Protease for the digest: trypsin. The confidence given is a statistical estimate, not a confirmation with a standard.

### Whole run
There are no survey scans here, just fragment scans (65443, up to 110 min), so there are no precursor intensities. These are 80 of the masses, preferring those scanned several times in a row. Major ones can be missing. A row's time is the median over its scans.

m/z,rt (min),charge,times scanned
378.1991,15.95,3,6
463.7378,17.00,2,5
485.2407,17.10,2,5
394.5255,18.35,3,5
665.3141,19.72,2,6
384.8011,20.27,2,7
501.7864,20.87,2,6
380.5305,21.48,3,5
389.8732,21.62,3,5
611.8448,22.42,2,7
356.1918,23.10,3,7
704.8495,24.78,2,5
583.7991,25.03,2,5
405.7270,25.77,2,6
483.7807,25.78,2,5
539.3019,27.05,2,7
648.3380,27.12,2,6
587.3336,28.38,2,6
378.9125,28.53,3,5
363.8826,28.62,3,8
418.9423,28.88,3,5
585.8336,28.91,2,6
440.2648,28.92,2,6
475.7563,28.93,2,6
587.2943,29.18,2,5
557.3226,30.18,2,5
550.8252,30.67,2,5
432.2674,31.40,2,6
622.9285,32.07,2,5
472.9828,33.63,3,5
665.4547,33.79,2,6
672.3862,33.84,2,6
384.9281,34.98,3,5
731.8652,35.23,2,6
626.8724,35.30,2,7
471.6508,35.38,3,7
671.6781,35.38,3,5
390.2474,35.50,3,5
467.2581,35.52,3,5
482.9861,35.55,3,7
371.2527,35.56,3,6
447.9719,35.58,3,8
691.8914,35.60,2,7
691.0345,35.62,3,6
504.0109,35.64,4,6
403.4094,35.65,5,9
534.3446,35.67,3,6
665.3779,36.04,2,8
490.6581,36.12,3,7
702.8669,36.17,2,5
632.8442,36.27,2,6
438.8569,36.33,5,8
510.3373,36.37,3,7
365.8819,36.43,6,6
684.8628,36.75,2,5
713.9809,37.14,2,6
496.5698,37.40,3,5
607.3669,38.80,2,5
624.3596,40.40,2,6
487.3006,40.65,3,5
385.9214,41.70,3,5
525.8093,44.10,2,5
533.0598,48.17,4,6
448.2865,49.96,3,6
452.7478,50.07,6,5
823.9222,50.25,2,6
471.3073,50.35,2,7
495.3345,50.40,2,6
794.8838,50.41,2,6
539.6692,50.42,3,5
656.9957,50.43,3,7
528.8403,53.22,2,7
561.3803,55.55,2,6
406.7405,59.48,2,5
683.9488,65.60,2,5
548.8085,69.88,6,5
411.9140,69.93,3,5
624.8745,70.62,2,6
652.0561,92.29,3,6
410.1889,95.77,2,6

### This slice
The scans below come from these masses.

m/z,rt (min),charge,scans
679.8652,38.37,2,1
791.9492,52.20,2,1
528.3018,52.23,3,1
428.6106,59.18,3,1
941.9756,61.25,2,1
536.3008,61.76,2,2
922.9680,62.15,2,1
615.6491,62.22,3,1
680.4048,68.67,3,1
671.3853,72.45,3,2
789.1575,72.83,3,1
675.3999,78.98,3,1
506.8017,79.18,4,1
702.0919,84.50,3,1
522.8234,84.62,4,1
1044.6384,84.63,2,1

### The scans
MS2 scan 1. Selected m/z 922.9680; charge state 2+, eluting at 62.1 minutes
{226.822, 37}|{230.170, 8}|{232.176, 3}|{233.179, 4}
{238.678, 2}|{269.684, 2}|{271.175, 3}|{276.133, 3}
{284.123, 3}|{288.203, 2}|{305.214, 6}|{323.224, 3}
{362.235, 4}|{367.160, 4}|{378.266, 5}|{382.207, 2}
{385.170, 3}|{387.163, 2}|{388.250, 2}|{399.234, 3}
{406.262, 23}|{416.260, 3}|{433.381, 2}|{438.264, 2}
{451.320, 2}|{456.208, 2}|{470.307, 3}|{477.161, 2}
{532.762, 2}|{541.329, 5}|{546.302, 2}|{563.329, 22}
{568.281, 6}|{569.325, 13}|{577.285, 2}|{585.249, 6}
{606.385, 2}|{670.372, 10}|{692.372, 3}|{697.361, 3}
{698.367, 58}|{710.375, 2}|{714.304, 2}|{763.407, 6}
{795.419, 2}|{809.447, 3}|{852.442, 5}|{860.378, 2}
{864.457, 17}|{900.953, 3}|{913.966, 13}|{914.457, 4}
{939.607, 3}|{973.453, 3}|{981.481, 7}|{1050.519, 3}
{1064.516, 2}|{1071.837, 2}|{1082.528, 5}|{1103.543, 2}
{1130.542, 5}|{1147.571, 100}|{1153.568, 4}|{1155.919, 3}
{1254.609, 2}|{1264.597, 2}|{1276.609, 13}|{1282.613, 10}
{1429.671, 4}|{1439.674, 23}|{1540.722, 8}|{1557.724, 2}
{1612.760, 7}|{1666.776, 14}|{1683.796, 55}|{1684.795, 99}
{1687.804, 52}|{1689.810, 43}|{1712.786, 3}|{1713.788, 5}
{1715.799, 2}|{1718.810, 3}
Top candidate: (tmtpro)-TYEPGETAEFQLR [firm]
Ions assigned: y10 (1147.571) | b3 (698.367) | y12 (1439.674) | b1 (406.262) | y4 (563.329) | y7 (864.457) | b2 (569.325) | p-H2O 2+ (913.966) | y11 (1276.609) | a3 (670.372) | b9 (1282.613) | b11-NH3 (1540.722) | b6 (981.481) | whole tag (305.214) | PGETAE internal (585.249) | y6 (763.407) | b7 (1082.528) | a2 (541.329) | a1 (378.266) | b5 (852.442) | y10-NH3 (1130.542) | p-NH3 2+ (914.457) | b10 (1429.671) | b8 (1153.568) | y9 (1050.519) | y3 (416.260) | FQ internal (276.133) | y2-NH3 (271.175) | y5 (692.372) | PGET internal (385.170) | EPG internal (284.123) | y3-NH3 (399.234) | y2 (288.203) | a9 (1254.609) | b11 (1557.724) | b4 (795.419) | b9-H2O (1264.597) | y4-NH3 (546.302) | y6 2+ (382.207) | b7-H2O (1064.516) | PGETA internal (456.208)

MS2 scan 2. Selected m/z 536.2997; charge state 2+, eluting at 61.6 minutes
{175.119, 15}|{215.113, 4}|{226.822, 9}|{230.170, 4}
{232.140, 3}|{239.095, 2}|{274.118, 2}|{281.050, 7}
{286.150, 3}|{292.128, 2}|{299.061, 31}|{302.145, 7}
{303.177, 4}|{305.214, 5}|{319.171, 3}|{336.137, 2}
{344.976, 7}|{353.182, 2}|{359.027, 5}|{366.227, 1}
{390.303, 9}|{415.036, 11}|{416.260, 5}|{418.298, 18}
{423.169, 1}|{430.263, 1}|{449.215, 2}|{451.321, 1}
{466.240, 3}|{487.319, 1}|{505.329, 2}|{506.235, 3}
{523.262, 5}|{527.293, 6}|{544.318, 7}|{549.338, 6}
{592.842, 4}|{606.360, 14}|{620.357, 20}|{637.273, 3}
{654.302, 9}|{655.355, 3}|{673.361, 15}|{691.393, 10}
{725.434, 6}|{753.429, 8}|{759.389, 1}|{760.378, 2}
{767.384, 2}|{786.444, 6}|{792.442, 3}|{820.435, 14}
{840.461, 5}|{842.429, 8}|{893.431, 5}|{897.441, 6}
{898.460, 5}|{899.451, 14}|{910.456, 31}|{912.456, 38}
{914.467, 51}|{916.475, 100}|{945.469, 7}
Top candidate: (tmtpro)-LMGFSGR [firm]
Ions assigned: b1 (418.298) | y1 (175.119) | b3 (606.360) | a1 (390.303) | y6 (654.302) | b4 (753.429) | y3-NH3 (302.145) | p-H2O 2+ (527.293) | a4 (725.434) | b2 (549.338) | y5 (523.262) | whole tag (305.214) | b5 (840.461) | y2-NH3 (215.113) | y3 (319.171) | y6-NH3 (637.273) | y5-NH3 (506.235) | y2 (232.140) | y4 (466.240) | MGF internal (336.137) | y4-NH3 (449.215) | GFS internal (292.128) | GFS-H2O internal (274.118) | MGFS internal (423.169)

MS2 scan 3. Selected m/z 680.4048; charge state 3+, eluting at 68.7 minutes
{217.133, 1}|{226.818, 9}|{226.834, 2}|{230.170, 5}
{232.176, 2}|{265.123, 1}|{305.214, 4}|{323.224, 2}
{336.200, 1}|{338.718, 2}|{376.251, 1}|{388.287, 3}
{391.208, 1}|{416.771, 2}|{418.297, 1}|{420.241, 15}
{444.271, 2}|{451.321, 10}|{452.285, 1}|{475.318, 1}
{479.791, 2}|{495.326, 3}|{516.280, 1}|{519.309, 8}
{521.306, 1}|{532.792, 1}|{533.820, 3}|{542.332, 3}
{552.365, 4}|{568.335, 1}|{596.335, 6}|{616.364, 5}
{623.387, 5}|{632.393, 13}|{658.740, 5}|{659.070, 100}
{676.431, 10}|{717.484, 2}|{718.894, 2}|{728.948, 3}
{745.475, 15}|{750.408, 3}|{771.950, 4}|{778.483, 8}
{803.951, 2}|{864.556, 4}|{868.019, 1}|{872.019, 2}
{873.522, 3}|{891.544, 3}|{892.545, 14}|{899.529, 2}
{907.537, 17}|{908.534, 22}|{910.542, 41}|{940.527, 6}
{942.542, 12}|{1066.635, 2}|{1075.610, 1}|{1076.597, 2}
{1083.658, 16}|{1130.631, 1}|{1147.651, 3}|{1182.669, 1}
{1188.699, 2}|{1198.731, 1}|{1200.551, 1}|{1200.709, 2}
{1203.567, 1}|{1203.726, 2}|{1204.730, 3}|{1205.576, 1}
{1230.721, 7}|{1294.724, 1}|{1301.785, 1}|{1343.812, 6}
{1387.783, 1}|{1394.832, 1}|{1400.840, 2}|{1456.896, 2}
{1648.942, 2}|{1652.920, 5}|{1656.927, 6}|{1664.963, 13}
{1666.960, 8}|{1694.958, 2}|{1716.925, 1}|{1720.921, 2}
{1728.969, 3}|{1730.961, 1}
Top candidate: (tmtpro)-DVILFPAM(ox)RPQK(tmtpro) [firm]
Ions assigned: p-CH4SO 3+ (659.070) | y7-CH4SO (1083.658) | b1 (420.241) | b4 (745.475) | b5 (892.545) | b3 (632.393) | y3 (676.431) | y1 (451.321) | b2 (519.309) | y8-CH4SO (1230.721) | y9-CH4SO (1343.812) | whole tag (305.214) | a5 (864.556) | y7 (1147.651) | y10-CH4SO (1456.896) | y4 2+ (416.771) | y3 2+ (338.718) | a4 (717.484) | y8 (1294.724) | y7-NH3 (1130.631)

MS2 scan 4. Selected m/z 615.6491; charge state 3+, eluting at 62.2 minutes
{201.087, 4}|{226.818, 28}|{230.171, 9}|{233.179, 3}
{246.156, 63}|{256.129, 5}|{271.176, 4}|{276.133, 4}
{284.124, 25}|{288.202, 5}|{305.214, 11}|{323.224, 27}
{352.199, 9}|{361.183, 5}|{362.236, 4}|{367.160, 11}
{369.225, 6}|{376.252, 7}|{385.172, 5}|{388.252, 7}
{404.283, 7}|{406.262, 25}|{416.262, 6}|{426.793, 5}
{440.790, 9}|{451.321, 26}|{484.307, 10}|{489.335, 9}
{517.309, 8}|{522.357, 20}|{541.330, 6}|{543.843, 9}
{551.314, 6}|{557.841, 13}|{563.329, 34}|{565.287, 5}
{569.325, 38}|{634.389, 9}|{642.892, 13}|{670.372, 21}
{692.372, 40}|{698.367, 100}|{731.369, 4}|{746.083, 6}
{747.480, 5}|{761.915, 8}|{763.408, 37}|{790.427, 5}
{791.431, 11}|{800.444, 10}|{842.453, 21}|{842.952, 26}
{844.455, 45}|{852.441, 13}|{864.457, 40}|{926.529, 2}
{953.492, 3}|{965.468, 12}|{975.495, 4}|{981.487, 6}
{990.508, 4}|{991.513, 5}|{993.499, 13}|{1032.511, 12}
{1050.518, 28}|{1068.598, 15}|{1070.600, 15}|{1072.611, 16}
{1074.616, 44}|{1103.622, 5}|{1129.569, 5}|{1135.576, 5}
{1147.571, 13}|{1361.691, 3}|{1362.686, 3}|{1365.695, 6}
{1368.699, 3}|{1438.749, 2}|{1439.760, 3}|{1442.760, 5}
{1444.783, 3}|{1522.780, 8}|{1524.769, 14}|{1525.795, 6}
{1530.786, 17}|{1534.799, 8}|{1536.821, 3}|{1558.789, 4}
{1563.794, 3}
The same neutral mass as scan 1, in a different charge state and at about the same time. The peaks in common include that scan's y2, y3, y4, y5, y6, y7, y9 and y10.
Top candidate: (tmtpro)-TYEPGETAEFQLR [firm]
Ions assigned: b3 (698.367) | y5 (692.372) | y7 (864.457) | b2 (569.325) | y6 (763.408) | y4 (563.329) | y9 (1050.518) | EPG internal (284.124) | b1 (406.262) | a3 (670.372) | y8 (993.499) | y10 (1147.571) | b5 (852.441) | y9-H2O (1032.511) | whole tag (305.214) | a2 (541.330) | b2-H2O (551.314) | b6 (981.487) | y3 (416.262) | y2 (288.202) | y10-H2O (1129.569) | PGET internal (385.172) | y10-H2O 2+ (565.287) | y2-NH3 (271.176) | y8-H2O (975.495) | a6 (953.492)

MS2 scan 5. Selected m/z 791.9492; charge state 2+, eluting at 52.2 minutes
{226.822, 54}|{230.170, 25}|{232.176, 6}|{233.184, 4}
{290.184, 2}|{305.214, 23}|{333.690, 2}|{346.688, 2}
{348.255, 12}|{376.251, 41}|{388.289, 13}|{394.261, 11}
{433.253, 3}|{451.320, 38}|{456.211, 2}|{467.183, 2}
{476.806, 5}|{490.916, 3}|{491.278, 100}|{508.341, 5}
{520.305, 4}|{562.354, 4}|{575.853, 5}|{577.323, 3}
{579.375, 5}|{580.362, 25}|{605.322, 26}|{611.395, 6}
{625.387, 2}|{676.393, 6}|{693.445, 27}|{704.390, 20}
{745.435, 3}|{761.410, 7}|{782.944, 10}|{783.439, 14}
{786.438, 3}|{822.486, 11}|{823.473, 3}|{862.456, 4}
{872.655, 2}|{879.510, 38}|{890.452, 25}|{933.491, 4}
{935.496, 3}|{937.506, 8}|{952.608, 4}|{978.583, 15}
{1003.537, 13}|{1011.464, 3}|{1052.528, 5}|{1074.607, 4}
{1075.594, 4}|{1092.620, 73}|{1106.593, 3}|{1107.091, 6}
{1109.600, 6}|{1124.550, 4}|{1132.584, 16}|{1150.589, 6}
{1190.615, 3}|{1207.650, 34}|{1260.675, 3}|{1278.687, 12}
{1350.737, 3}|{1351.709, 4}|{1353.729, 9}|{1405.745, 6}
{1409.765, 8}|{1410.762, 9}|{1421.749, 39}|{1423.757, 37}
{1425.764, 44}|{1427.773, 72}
Top candidate: (tmtpro)-ADEGVNLEK(tmtpro) [good]
Ions assigned: b2 (491.278) | y7 (1092.620) | b1 (376.251) | y1 (451.320) | y8 (1207.650) | y3 (693.445) | y2 (580.362) | b6 (890.452) | whole tag (305.214) | b8 (1132.584) | p-NH3 2+ (783.439) | b7 (1003.537) | a1 (348.255) | p-H2O 2+ (782.944) | y2-H2O (562.354) | y7-H2O (1074.607) | a6 (862.456) | y7-NH3 (1075.594) | y8-NH3 (1190.615)

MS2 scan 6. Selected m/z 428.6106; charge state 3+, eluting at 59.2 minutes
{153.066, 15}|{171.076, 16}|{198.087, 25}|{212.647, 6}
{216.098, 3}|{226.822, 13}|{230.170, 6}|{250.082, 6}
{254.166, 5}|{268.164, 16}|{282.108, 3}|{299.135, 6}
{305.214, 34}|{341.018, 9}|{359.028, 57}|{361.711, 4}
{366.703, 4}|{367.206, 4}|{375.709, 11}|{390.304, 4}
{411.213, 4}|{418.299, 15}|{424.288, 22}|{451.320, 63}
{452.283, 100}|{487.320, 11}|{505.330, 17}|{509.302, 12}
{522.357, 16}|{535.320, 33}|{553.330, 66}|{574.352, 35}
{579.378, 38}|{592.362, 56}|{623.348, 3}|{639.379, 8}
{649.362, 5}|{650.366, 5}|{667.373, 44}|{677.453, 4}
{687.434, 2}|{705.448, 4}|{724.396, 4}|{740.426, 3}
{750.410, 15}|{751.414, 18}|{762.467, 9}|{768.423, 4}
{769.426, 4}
Top candidate: (tmtpro)-LSSLGAK(tmtpro) [firm]
Ions assigned: y1 (451.320) | b3 (592.362) | y3 (579.378) | b3-H2O (574.352) | whole tag (305.214) | b2 (505.330) | y2 (522.357) | b1 (418.299) | b2-H2O (487.320) | b5 (762.467) | a4 (677.453) | b4 (705.448) | a1 (390.304) | b4-H2O (687.434)

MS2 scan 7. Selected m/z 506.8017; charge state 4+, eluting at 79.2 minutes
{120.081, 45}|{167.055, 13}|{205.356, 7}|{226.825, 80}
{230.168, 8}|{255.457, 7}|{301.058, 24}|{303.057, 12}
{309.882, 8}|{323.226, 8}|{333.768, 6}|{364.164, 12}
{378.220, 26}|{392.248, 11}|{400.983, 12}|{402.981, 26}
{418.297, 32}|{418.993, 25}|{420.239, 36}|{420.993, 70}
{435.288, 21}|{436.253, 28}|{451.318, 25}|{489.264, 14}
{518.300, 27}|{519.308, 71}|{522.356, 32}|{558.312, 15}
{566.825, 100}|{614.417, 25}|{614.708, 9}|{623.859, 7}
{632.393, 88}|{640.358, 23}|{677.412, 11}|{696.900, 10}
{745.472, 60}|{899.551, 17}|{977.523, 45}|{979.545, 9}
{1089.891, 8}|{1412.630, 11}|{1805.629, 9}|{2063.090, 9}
Compared with scan 3, the neutral mass is about 15.01 Da lighter. The peaks in common include scan 3's b1, b2, b3, b4 and y1.
Top candidate: (tmtpro)-DVILFPAMRPQ(deam)K(tmtpro) [good]
Ions assigned: y7 2+ (566.825) | b3 (632.393) | b2 (519.308) | b4 (745.472) | imm F (120.081) | b1 (420.239) | y6 2+ (518.300) | y7 3+ (378.220) | y1 (451.318) | y8 2+ (640.358) | y7-NH3 2+ (558.312) | y3 (677.412) | a1 (392.248) | y9 2+ (696.900)

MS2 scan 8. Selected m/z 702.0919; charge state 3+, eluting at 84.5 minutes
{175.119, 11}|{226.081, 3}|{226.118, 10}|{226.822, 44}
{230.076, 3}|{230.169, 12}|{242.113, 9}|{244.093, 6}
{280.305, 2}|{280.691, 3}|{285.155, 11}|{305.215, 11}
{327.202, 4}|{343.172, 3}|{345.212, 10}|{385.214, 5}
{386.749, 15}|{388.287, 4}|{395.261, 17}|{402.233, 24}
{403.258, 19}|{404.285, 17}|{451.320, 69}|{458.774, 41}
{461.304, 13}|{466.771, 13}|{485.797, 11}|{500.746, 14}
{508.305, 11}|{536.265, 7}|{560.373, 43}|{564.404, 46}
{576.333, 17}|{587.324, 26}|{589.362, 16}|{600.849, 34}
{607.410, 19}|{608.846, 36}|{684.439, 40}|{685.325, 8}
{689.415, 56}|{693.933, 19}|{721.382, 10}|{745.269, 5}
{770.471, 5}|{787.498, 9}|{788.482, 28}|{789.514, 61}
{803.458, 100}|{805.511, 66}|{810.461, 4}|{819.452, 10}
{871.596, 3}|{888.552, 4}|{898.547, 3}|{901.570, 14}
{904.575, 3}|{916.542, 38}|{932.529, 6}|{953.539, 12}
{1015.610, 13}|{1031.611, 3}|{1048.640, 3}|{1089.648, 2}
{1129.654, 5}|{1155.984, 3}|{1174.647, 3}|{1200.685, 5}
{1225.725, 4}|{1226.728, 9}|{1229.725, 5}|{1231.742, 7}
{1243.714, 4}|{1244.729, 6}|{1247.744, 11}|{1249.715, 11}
Top candidate: (tmtpro)-VGVENLVNAVP(ox)QLK(tmtpro) [fair]
Ions assigned: b5 (803.458) | y1 (451.320) | y4 (805.511) | b4 (689.415) | y2 (564.404) | b3 (560.373) | b6 (916.542) | y4-NH3 (788.482) | y4 2+ (403.258) | b1 (404.285) | b7 (1015.610) | b2 (461.304) | whole tag (305.215) | VNA internal (285.155) | y4-H2O (787.498) | P(ox)Q internal (242.113) | EN internal (244.093) | b8 (1129.654) | b9 (1200.685) | NLV internal (327.202) | a6 (888.552) | y5 (904.575) | EN-H2O internal (226.081) | y7 (1089.648)

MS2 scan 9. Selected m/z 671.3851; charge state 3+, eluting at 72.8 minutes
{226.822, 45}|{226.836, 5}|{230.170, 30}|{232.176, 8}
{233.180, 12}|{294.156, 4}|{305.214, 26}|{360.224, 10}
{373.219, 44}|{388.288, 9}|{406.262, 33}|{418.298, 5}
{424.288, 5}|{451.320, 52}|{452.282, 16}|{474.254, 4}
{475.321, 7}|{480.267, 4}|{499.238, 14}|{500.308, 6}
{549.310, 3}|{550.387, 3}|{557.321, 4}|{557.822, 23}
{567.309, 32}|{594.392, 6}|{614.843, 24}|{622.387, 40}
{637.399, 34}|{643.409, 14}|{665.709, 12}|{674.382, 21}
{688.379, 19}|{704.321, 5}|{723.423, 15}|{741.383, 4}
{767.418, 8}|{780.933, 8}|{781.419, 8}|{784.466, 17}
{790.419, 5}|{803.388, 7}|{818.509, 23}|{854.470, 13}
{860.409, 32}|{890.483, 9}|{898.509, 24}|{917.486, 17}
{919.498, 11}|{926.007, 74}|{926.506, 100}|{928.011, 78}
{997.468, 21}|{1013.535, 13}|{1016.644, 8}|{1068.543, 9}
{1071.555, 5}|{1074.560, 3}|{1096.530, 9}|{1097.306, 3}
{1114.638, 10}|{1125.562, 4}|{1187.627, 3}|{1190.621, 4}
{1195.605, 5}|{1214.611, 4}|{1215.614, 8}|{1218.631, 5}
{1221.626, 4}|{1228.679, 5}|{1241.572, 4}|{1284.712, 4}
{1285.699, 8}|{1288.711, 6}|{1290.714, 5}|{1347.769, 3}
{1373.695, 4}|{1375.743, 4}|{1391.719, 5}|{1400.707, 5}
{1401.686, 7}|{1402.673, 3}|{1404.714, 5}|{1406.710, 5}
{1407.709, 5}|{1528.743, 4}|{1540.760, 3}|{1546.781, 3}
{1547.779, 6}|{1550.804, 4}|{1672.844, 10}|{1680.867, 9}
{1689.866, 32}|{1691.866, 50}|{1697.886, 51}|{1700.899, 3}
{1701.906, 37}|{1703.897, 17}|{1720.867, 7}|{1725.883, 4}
Top candidate: (tmtpro)-FDK(tmtpro)DNFWK(tmtpro) [firm]
Ions assigned: y1 (451.320) | y2 (637.399) | b2 (567.309) | whole tag (305.214) | y4 (898.509) | b5 2+ (614.843) | b4 2+ (557.822) | b6 2+ (688.379) | y3 (784.466) | b1 (452.282) | y6 2+ (723.423) | y5 (1013.535) | p-NH3 3+ (665.709) | b4 (1114.638) | y7 2+ (780.933) | b7 2+ (781.419) | b3 2+ (500.308) | a1 (424.288) | b5 (1228.679) | b6 (1375.743)

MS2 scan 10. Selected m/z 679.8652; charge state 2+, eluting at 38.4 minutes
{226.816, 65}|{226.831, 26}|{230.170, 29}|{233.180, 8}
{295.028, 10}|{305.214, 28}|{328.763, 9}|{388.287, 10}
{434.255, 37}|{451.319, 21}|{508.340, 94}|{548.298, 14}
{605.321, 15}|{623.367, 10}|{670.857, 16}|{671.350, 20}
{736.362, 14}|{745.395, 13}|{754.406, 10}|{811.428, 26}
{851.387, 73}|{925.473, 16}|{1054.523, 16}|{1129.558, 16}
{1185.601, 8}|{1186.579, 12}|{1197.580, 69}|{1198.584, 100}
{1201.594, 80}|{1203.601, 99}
Top candidate: (tmtpro)-ENGMDGK(tmtpro) [firm]
Ions assigned: y2 (508.340) | b5 (851.387) | b1 (434.255) | whole tag (305.214) | y5 (811.428) | y1 (451.319) | p-NH3 2+ (671.350) | p-H2O 2+ (670.857) | y6 (925.473) | b3 (605.321) | b4 (736.362) | b2 (548.298) | y4 (754.406) | y3 (623.367)

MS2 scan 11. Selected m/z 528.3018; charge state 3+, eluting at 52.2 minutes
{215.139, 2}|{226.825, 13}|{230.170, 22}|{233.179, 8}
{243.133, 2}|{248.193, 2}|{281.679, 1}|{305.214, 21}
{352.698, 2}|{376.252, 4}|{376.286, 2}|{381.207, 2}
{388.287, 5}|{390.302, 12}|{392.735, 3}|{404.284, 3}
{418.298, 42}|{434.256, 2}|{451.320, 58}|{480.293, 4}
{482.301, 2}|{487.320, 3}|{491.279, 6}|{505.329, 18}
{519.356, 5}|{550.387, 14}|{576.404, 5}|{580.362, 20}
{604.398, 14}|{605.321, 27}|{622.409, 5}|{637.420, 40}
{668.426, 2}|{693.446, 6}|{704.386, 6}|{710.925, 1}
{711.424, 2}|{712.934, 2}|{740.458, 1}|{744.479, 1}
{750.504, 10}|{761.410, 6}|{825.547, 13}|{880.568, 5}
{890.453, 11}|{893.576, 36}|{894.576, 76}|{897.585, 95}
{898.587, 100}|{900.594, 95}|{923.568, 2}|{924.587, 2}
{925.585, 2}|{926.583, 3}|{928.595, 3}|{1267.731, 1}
The same neutral mass as scan 5, in a different charge state and at about the same time. Shared peaks include scan 5's b1, b2, b6, y1, y2 and y3.
Top candidate: (tmtpro)-ADEGVNLEK(tmtpro) [good]
Ions assigned: y1 (451.320) | whole tag (305.214) | y2 (580.362) | b6 (890.453) | y3 (693.446) | b2 (491.279) | b1 (376.252) | y2-H2O 2+ (281.679)

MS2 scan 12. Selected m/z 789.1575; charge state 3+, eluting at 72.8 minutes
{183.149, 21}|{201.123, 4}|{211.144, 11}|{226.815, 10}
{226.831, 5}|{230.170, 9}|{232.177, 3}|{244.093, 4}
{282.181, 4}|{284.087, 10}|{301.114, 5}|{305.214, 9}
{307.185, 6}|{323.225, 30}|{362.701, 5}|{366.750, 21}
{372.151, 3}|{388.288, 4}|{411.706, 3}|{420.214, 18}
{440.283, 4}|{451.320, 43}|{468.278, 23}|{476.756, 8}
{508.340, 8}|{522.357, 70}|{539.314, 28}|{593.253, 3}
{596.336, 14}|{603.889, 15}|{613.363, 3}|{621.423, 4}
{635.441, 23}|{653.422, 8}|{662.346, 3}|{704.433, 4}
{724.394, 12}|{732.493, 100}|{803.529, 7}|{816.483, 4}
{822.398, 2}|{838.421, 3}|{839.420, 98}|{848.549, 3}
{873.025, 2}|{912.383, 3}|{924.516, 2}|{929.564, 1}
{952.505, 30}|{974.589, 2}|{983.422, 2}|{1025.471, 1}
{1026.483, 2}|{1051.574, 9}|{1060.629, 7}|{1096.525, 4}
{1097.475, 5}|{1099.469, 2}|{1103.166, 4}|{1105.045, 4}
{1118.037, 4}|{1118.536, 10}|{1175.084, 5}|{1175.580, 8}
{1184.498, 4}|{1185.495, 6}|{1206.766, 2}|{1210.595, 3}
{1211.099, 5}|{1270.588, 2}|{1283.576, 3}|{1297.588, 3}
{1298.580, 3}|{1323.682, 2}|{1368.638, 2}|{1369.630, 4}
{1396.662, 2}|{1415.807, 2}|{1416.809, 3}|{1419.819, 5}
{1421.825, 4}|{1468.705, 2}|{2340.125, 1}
Top candidate: (tmtpro)-IIK(tmtpro)QDVPDNLIGK(tmtpro) [good]
Ions assigned: y1 (451.320) | b5 2+ (603.889) | whole tag (305.214) | y2 (508.340) | b6 2+ (653.422) | y7 (1060.629) | b9 2+ (816.483) | y3 (621.423) | y5 (848.549) | b5 (1206.766) | b10 2+ (873.025) | y12 2+ (974.589) | b11 2+ (929.564)

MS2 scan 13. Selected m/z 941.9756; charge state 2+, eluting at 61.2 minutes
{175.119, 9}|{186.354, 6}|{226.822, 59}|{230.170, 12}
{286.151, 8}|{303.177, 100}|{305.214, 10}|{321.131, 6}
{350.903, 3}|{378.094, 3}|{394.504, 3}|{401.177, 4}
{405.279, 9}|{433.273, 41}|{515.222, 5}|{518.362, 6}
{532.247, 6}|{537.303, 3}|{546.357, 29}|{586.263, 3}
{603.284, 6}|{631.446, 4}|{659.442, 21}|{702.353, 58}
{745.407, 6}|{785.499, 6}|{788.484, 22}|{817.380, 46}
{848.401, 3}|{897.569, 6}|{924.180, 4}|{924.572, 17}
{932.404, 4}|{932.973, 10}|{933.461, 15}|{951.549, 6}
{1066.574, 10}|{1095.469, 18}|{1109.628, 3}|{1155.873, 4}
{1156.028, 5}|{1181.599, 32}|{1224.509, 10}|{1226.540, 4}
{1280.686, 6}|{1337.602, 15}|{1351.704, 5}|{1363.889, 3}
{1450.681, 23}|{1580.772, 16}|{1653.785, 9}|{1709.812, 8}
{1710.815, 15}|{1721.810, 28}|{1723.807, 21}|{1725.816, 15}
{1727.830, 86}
Top candidate: (tmtpro)-QLLEYDDVANDQR [firm]
Ions assigned: y2 (303.177) | y6 (702.353) | y7 (817.380) | b1 (433.273) | b7 (1181.599) | b2 (546.357) | y12 (1450.681) | b4 (788.484) | b3 (659.442) | y9 (1095.469) | b11 (1580.772) | p-NH3 2+ (933.461) | y11 (1337.602) | whole tag (305.214) | p-H2O 2+ (932.973) | y10 (1224.509) | b6 (1066.574) | a1 (405.279) | y1 (175.119) | y2-NH3 (286.151) | a2 (518.362) | y5 (603.284) | b5 (951.549) | y4 (532.247) | y4-NH3 (515.222) | b9 (1351.704) | a3 (631.446) | y8 (932.404) | y3-NH3 (401.177) | y5-NH3 (586.263)

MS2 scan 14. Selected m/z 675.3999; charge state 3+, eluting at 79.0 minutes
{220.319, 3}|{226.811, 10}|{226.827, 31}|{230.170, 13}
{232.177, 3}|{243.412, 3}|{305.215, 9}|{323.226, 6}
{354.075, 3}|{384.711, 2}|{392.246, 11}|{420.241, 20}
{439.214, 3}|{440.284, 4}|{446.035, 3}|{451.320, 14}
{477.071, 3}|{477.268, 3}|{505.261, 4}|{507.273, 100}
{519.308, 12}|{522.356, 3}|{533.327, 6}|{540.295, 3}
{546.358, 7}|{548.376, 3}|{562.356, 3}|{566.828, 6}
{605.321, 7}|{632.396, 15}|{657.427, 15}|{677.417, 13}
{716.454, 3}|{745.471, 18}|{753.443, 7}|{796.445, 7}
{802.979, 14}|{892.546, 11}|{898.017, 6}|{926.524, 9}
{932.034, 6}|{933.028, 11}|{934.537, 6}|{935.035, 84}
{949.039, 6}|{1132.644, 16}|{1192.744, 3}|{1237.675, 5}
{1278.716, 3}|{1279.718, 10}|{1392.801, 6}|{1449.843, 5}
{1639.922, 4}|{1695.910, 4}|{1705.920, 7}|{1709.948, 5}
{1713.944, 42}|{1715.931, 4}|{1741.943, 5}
Same neutral mass as scan 7, in a different charge state and at about the same time. Shared peaks include that scan's b1, b2, b3, b4, y1, y3 and y7 2+.
Top candidate: (tmtpro)-DVILFPAMRPQ(deam)K(tmtpro) [good]
Ions assigned: b1 (420.241) | b4 (745.471) | y7 (1132.644) | b3 (632.396) | y11 2+ (802.979) | y1 (451.320) | y3 (677.417) | b2 (519.308) | a1 (392.246) | b5 (892.546) | y8 (1279.718) | whole tag (305.215) | y10 2+ (753.443) | y9 (1392.801) | y7 2+ (566.828) | y2-H2O (562.356)

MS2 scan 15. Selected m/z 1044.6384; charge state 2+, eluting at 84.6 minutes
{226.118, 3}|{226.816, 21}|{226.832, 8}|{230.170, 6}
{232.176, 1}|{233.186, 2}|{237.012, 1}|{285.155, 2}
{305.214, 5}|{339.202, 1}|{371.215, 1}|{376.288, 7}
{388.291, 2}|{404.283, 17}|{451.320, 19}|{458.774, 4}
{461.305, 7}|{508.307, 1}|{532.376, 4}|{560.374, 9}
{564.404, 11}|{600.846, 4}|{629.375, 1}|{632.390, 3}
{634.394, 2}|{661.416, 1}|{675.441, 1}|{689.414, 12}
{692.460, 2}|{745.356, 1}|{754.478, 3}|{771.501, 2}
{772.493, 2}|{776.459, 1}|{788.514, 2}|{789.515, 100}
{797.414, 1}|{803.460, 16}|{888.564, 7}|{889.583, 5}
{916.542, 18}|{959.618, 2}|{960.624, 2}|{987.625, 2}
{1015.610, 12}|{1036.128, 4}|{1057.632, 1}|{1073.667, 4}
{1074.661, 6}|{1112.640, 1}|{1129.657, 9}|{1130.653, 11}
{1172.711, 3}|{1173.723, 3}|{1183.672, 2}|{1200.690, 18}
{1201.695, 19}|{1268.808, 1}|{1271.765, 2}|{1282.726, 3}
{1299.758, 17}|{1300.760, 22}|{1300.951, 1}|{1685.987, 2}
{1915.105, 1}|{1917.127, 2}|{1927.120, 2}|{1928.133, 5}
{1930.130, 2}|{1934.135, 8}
Top candidate: (tmtpro)-VGVENLVNAVPQLK(tmtpro) [firm]
Ions assigned: y4 (789.515) | b10 13C (1300.760) | y1 (451.320) | b9 13C (1201.695) | b9 (1200.690) | b6 (916.542) | b1 (404.283) | b10 (1299.758) | b5 (803.460) | b7 (1015.610) | b4 (689.414) | y2 (564.404) | b8 13C (1130.653) | b3 (560.374) | b8 (1129.657) | b2 (461.305) | a1 (376.288) | whole tag (305.214) | y7 (1073.667) | a3 (532.376) | p-NH3 2+ (1036.128) | PQ internal (226.118) | b10-NH3 (1282.726) | y6 13C (960.624) | a10 (1271.765) | b9-NH3 (1183.672) | y6 (959.618) | y4-NH3 (772.493) | y3 (692.460) | y4-H2O (771.501) | VNA internal (285.155) | PQL internal (339.202) | a4 (661.416) | y3-NH3 (675.441)

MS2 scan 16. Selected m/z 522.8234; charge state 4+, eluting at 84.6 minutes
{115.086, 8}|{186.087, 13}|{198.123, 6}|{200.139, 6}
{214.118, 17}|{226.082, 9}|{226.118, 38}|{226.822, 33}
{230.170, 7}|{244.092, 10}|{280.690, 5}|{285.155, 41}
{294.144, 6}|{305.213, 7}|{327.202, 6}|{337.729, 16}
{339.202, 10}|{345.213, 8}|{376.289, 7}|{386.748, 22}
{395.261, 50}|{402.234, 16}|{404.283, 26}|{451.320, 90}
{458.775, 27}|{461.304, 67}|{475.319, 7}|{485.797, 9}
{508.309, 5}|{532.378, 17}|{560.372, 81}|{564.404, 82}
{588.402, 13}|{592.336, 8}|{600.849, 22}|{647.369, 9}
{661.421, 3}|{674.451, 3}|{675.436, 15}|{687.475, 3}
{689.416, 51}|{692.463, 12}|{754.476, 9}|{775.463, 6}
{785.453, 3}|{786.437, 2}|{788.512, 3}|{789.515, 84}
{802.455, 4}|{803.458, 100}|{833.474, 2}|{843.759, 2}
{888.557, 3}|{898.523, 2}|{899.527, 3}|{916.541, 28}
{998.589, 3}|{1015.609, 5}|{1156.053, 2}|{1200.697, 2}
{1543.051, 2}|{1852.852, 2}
Same neutral mass as scan 15, in a different charge state and at about the same time. Shared peaks include that scan's b5, b6, b7, b9, y1, y2, y3 and y4.
Top candidate: (tmtpro)-VGVENLVNAVPQLK(tmtpro) [firm]
Ions assigned: b5 (803.458) | y1 (451.320) | y4 (789.515) | y2 (564.404) | b3 (560.372) | b2 (461.304) | b4 (689.416) | y4 2+ (395.261) | VNA internal (285.155) | PQ internal (226.118) | b6 (916.541) | b1 (404.283) | y4-NH3 2+ (386.748) | a3 (532.378) | VN internal (214.118) | y3-NH3 (675.436) | NA internal (186.087) | y3 (692.463) | EN internal (244.092) | PQL internal (339.202) | EN-H2O internal (226.082) | whole tag (305.213) | a1 (376.289) | a5 (775.463) | NLV internal (327.202) | PQ-CO internal (198.123) | b7 (1015.609) | b7-NH3 (998.589) | a4 (661.421) | y3-H2O (674.451) | b5-H2O (785.453) | b9 (1200.697) | b5-NH3 (786.437)

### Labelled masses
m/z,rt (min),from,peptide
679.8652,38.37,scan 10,(tmtpro)-ENGMDGK(tmtpro)
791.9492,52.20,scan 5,(tmtpro)-ADEGVNLEK(tmtpro)
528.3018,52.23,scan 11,(tmtpro)-ADEGVNLEK(tmtpro)
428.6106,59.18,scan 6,(tmtpro)-LSSLGAK(tmtpro)
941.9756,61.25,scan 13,(tmtpro)-QLLEYDDVANDQR
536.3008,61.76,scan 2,(tmtpro)-LMGFSGR
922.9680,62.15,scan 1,(tmtpro)-TYEPGETAEFQLR
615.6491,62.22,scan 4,(tmtpro)-TYEPGETAEFQLR
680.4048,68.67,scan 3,(tmtpro)-DVILFPAM(ox)RPQK(tmtpro)
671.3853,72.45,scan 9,(tmtpro)-FDK(tmtpro)DNFWK(tmtpro)
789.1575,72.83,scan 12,(tmtpro)-IIK(tmtpro)QDVPDNLIGK(tmtpro)
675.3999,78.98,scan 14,(tmtpro)-DVILFPAMRPQ(deam)K(tmtpro)
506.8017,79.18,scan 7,(tmtpro)-DVILFPAMRPQ(deam)K(tmtpro)
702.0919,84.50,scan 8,(tmtpro)-VGVENLVNAVP(ox)QLK(tmtpro) (uncertain)
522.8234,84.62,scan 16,(tmtpro)-VGVENLVNAVPQLK(tmtpro)
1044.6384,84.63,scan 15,(tmtpro)-VGVENLVNAVPQLK(tmtpro)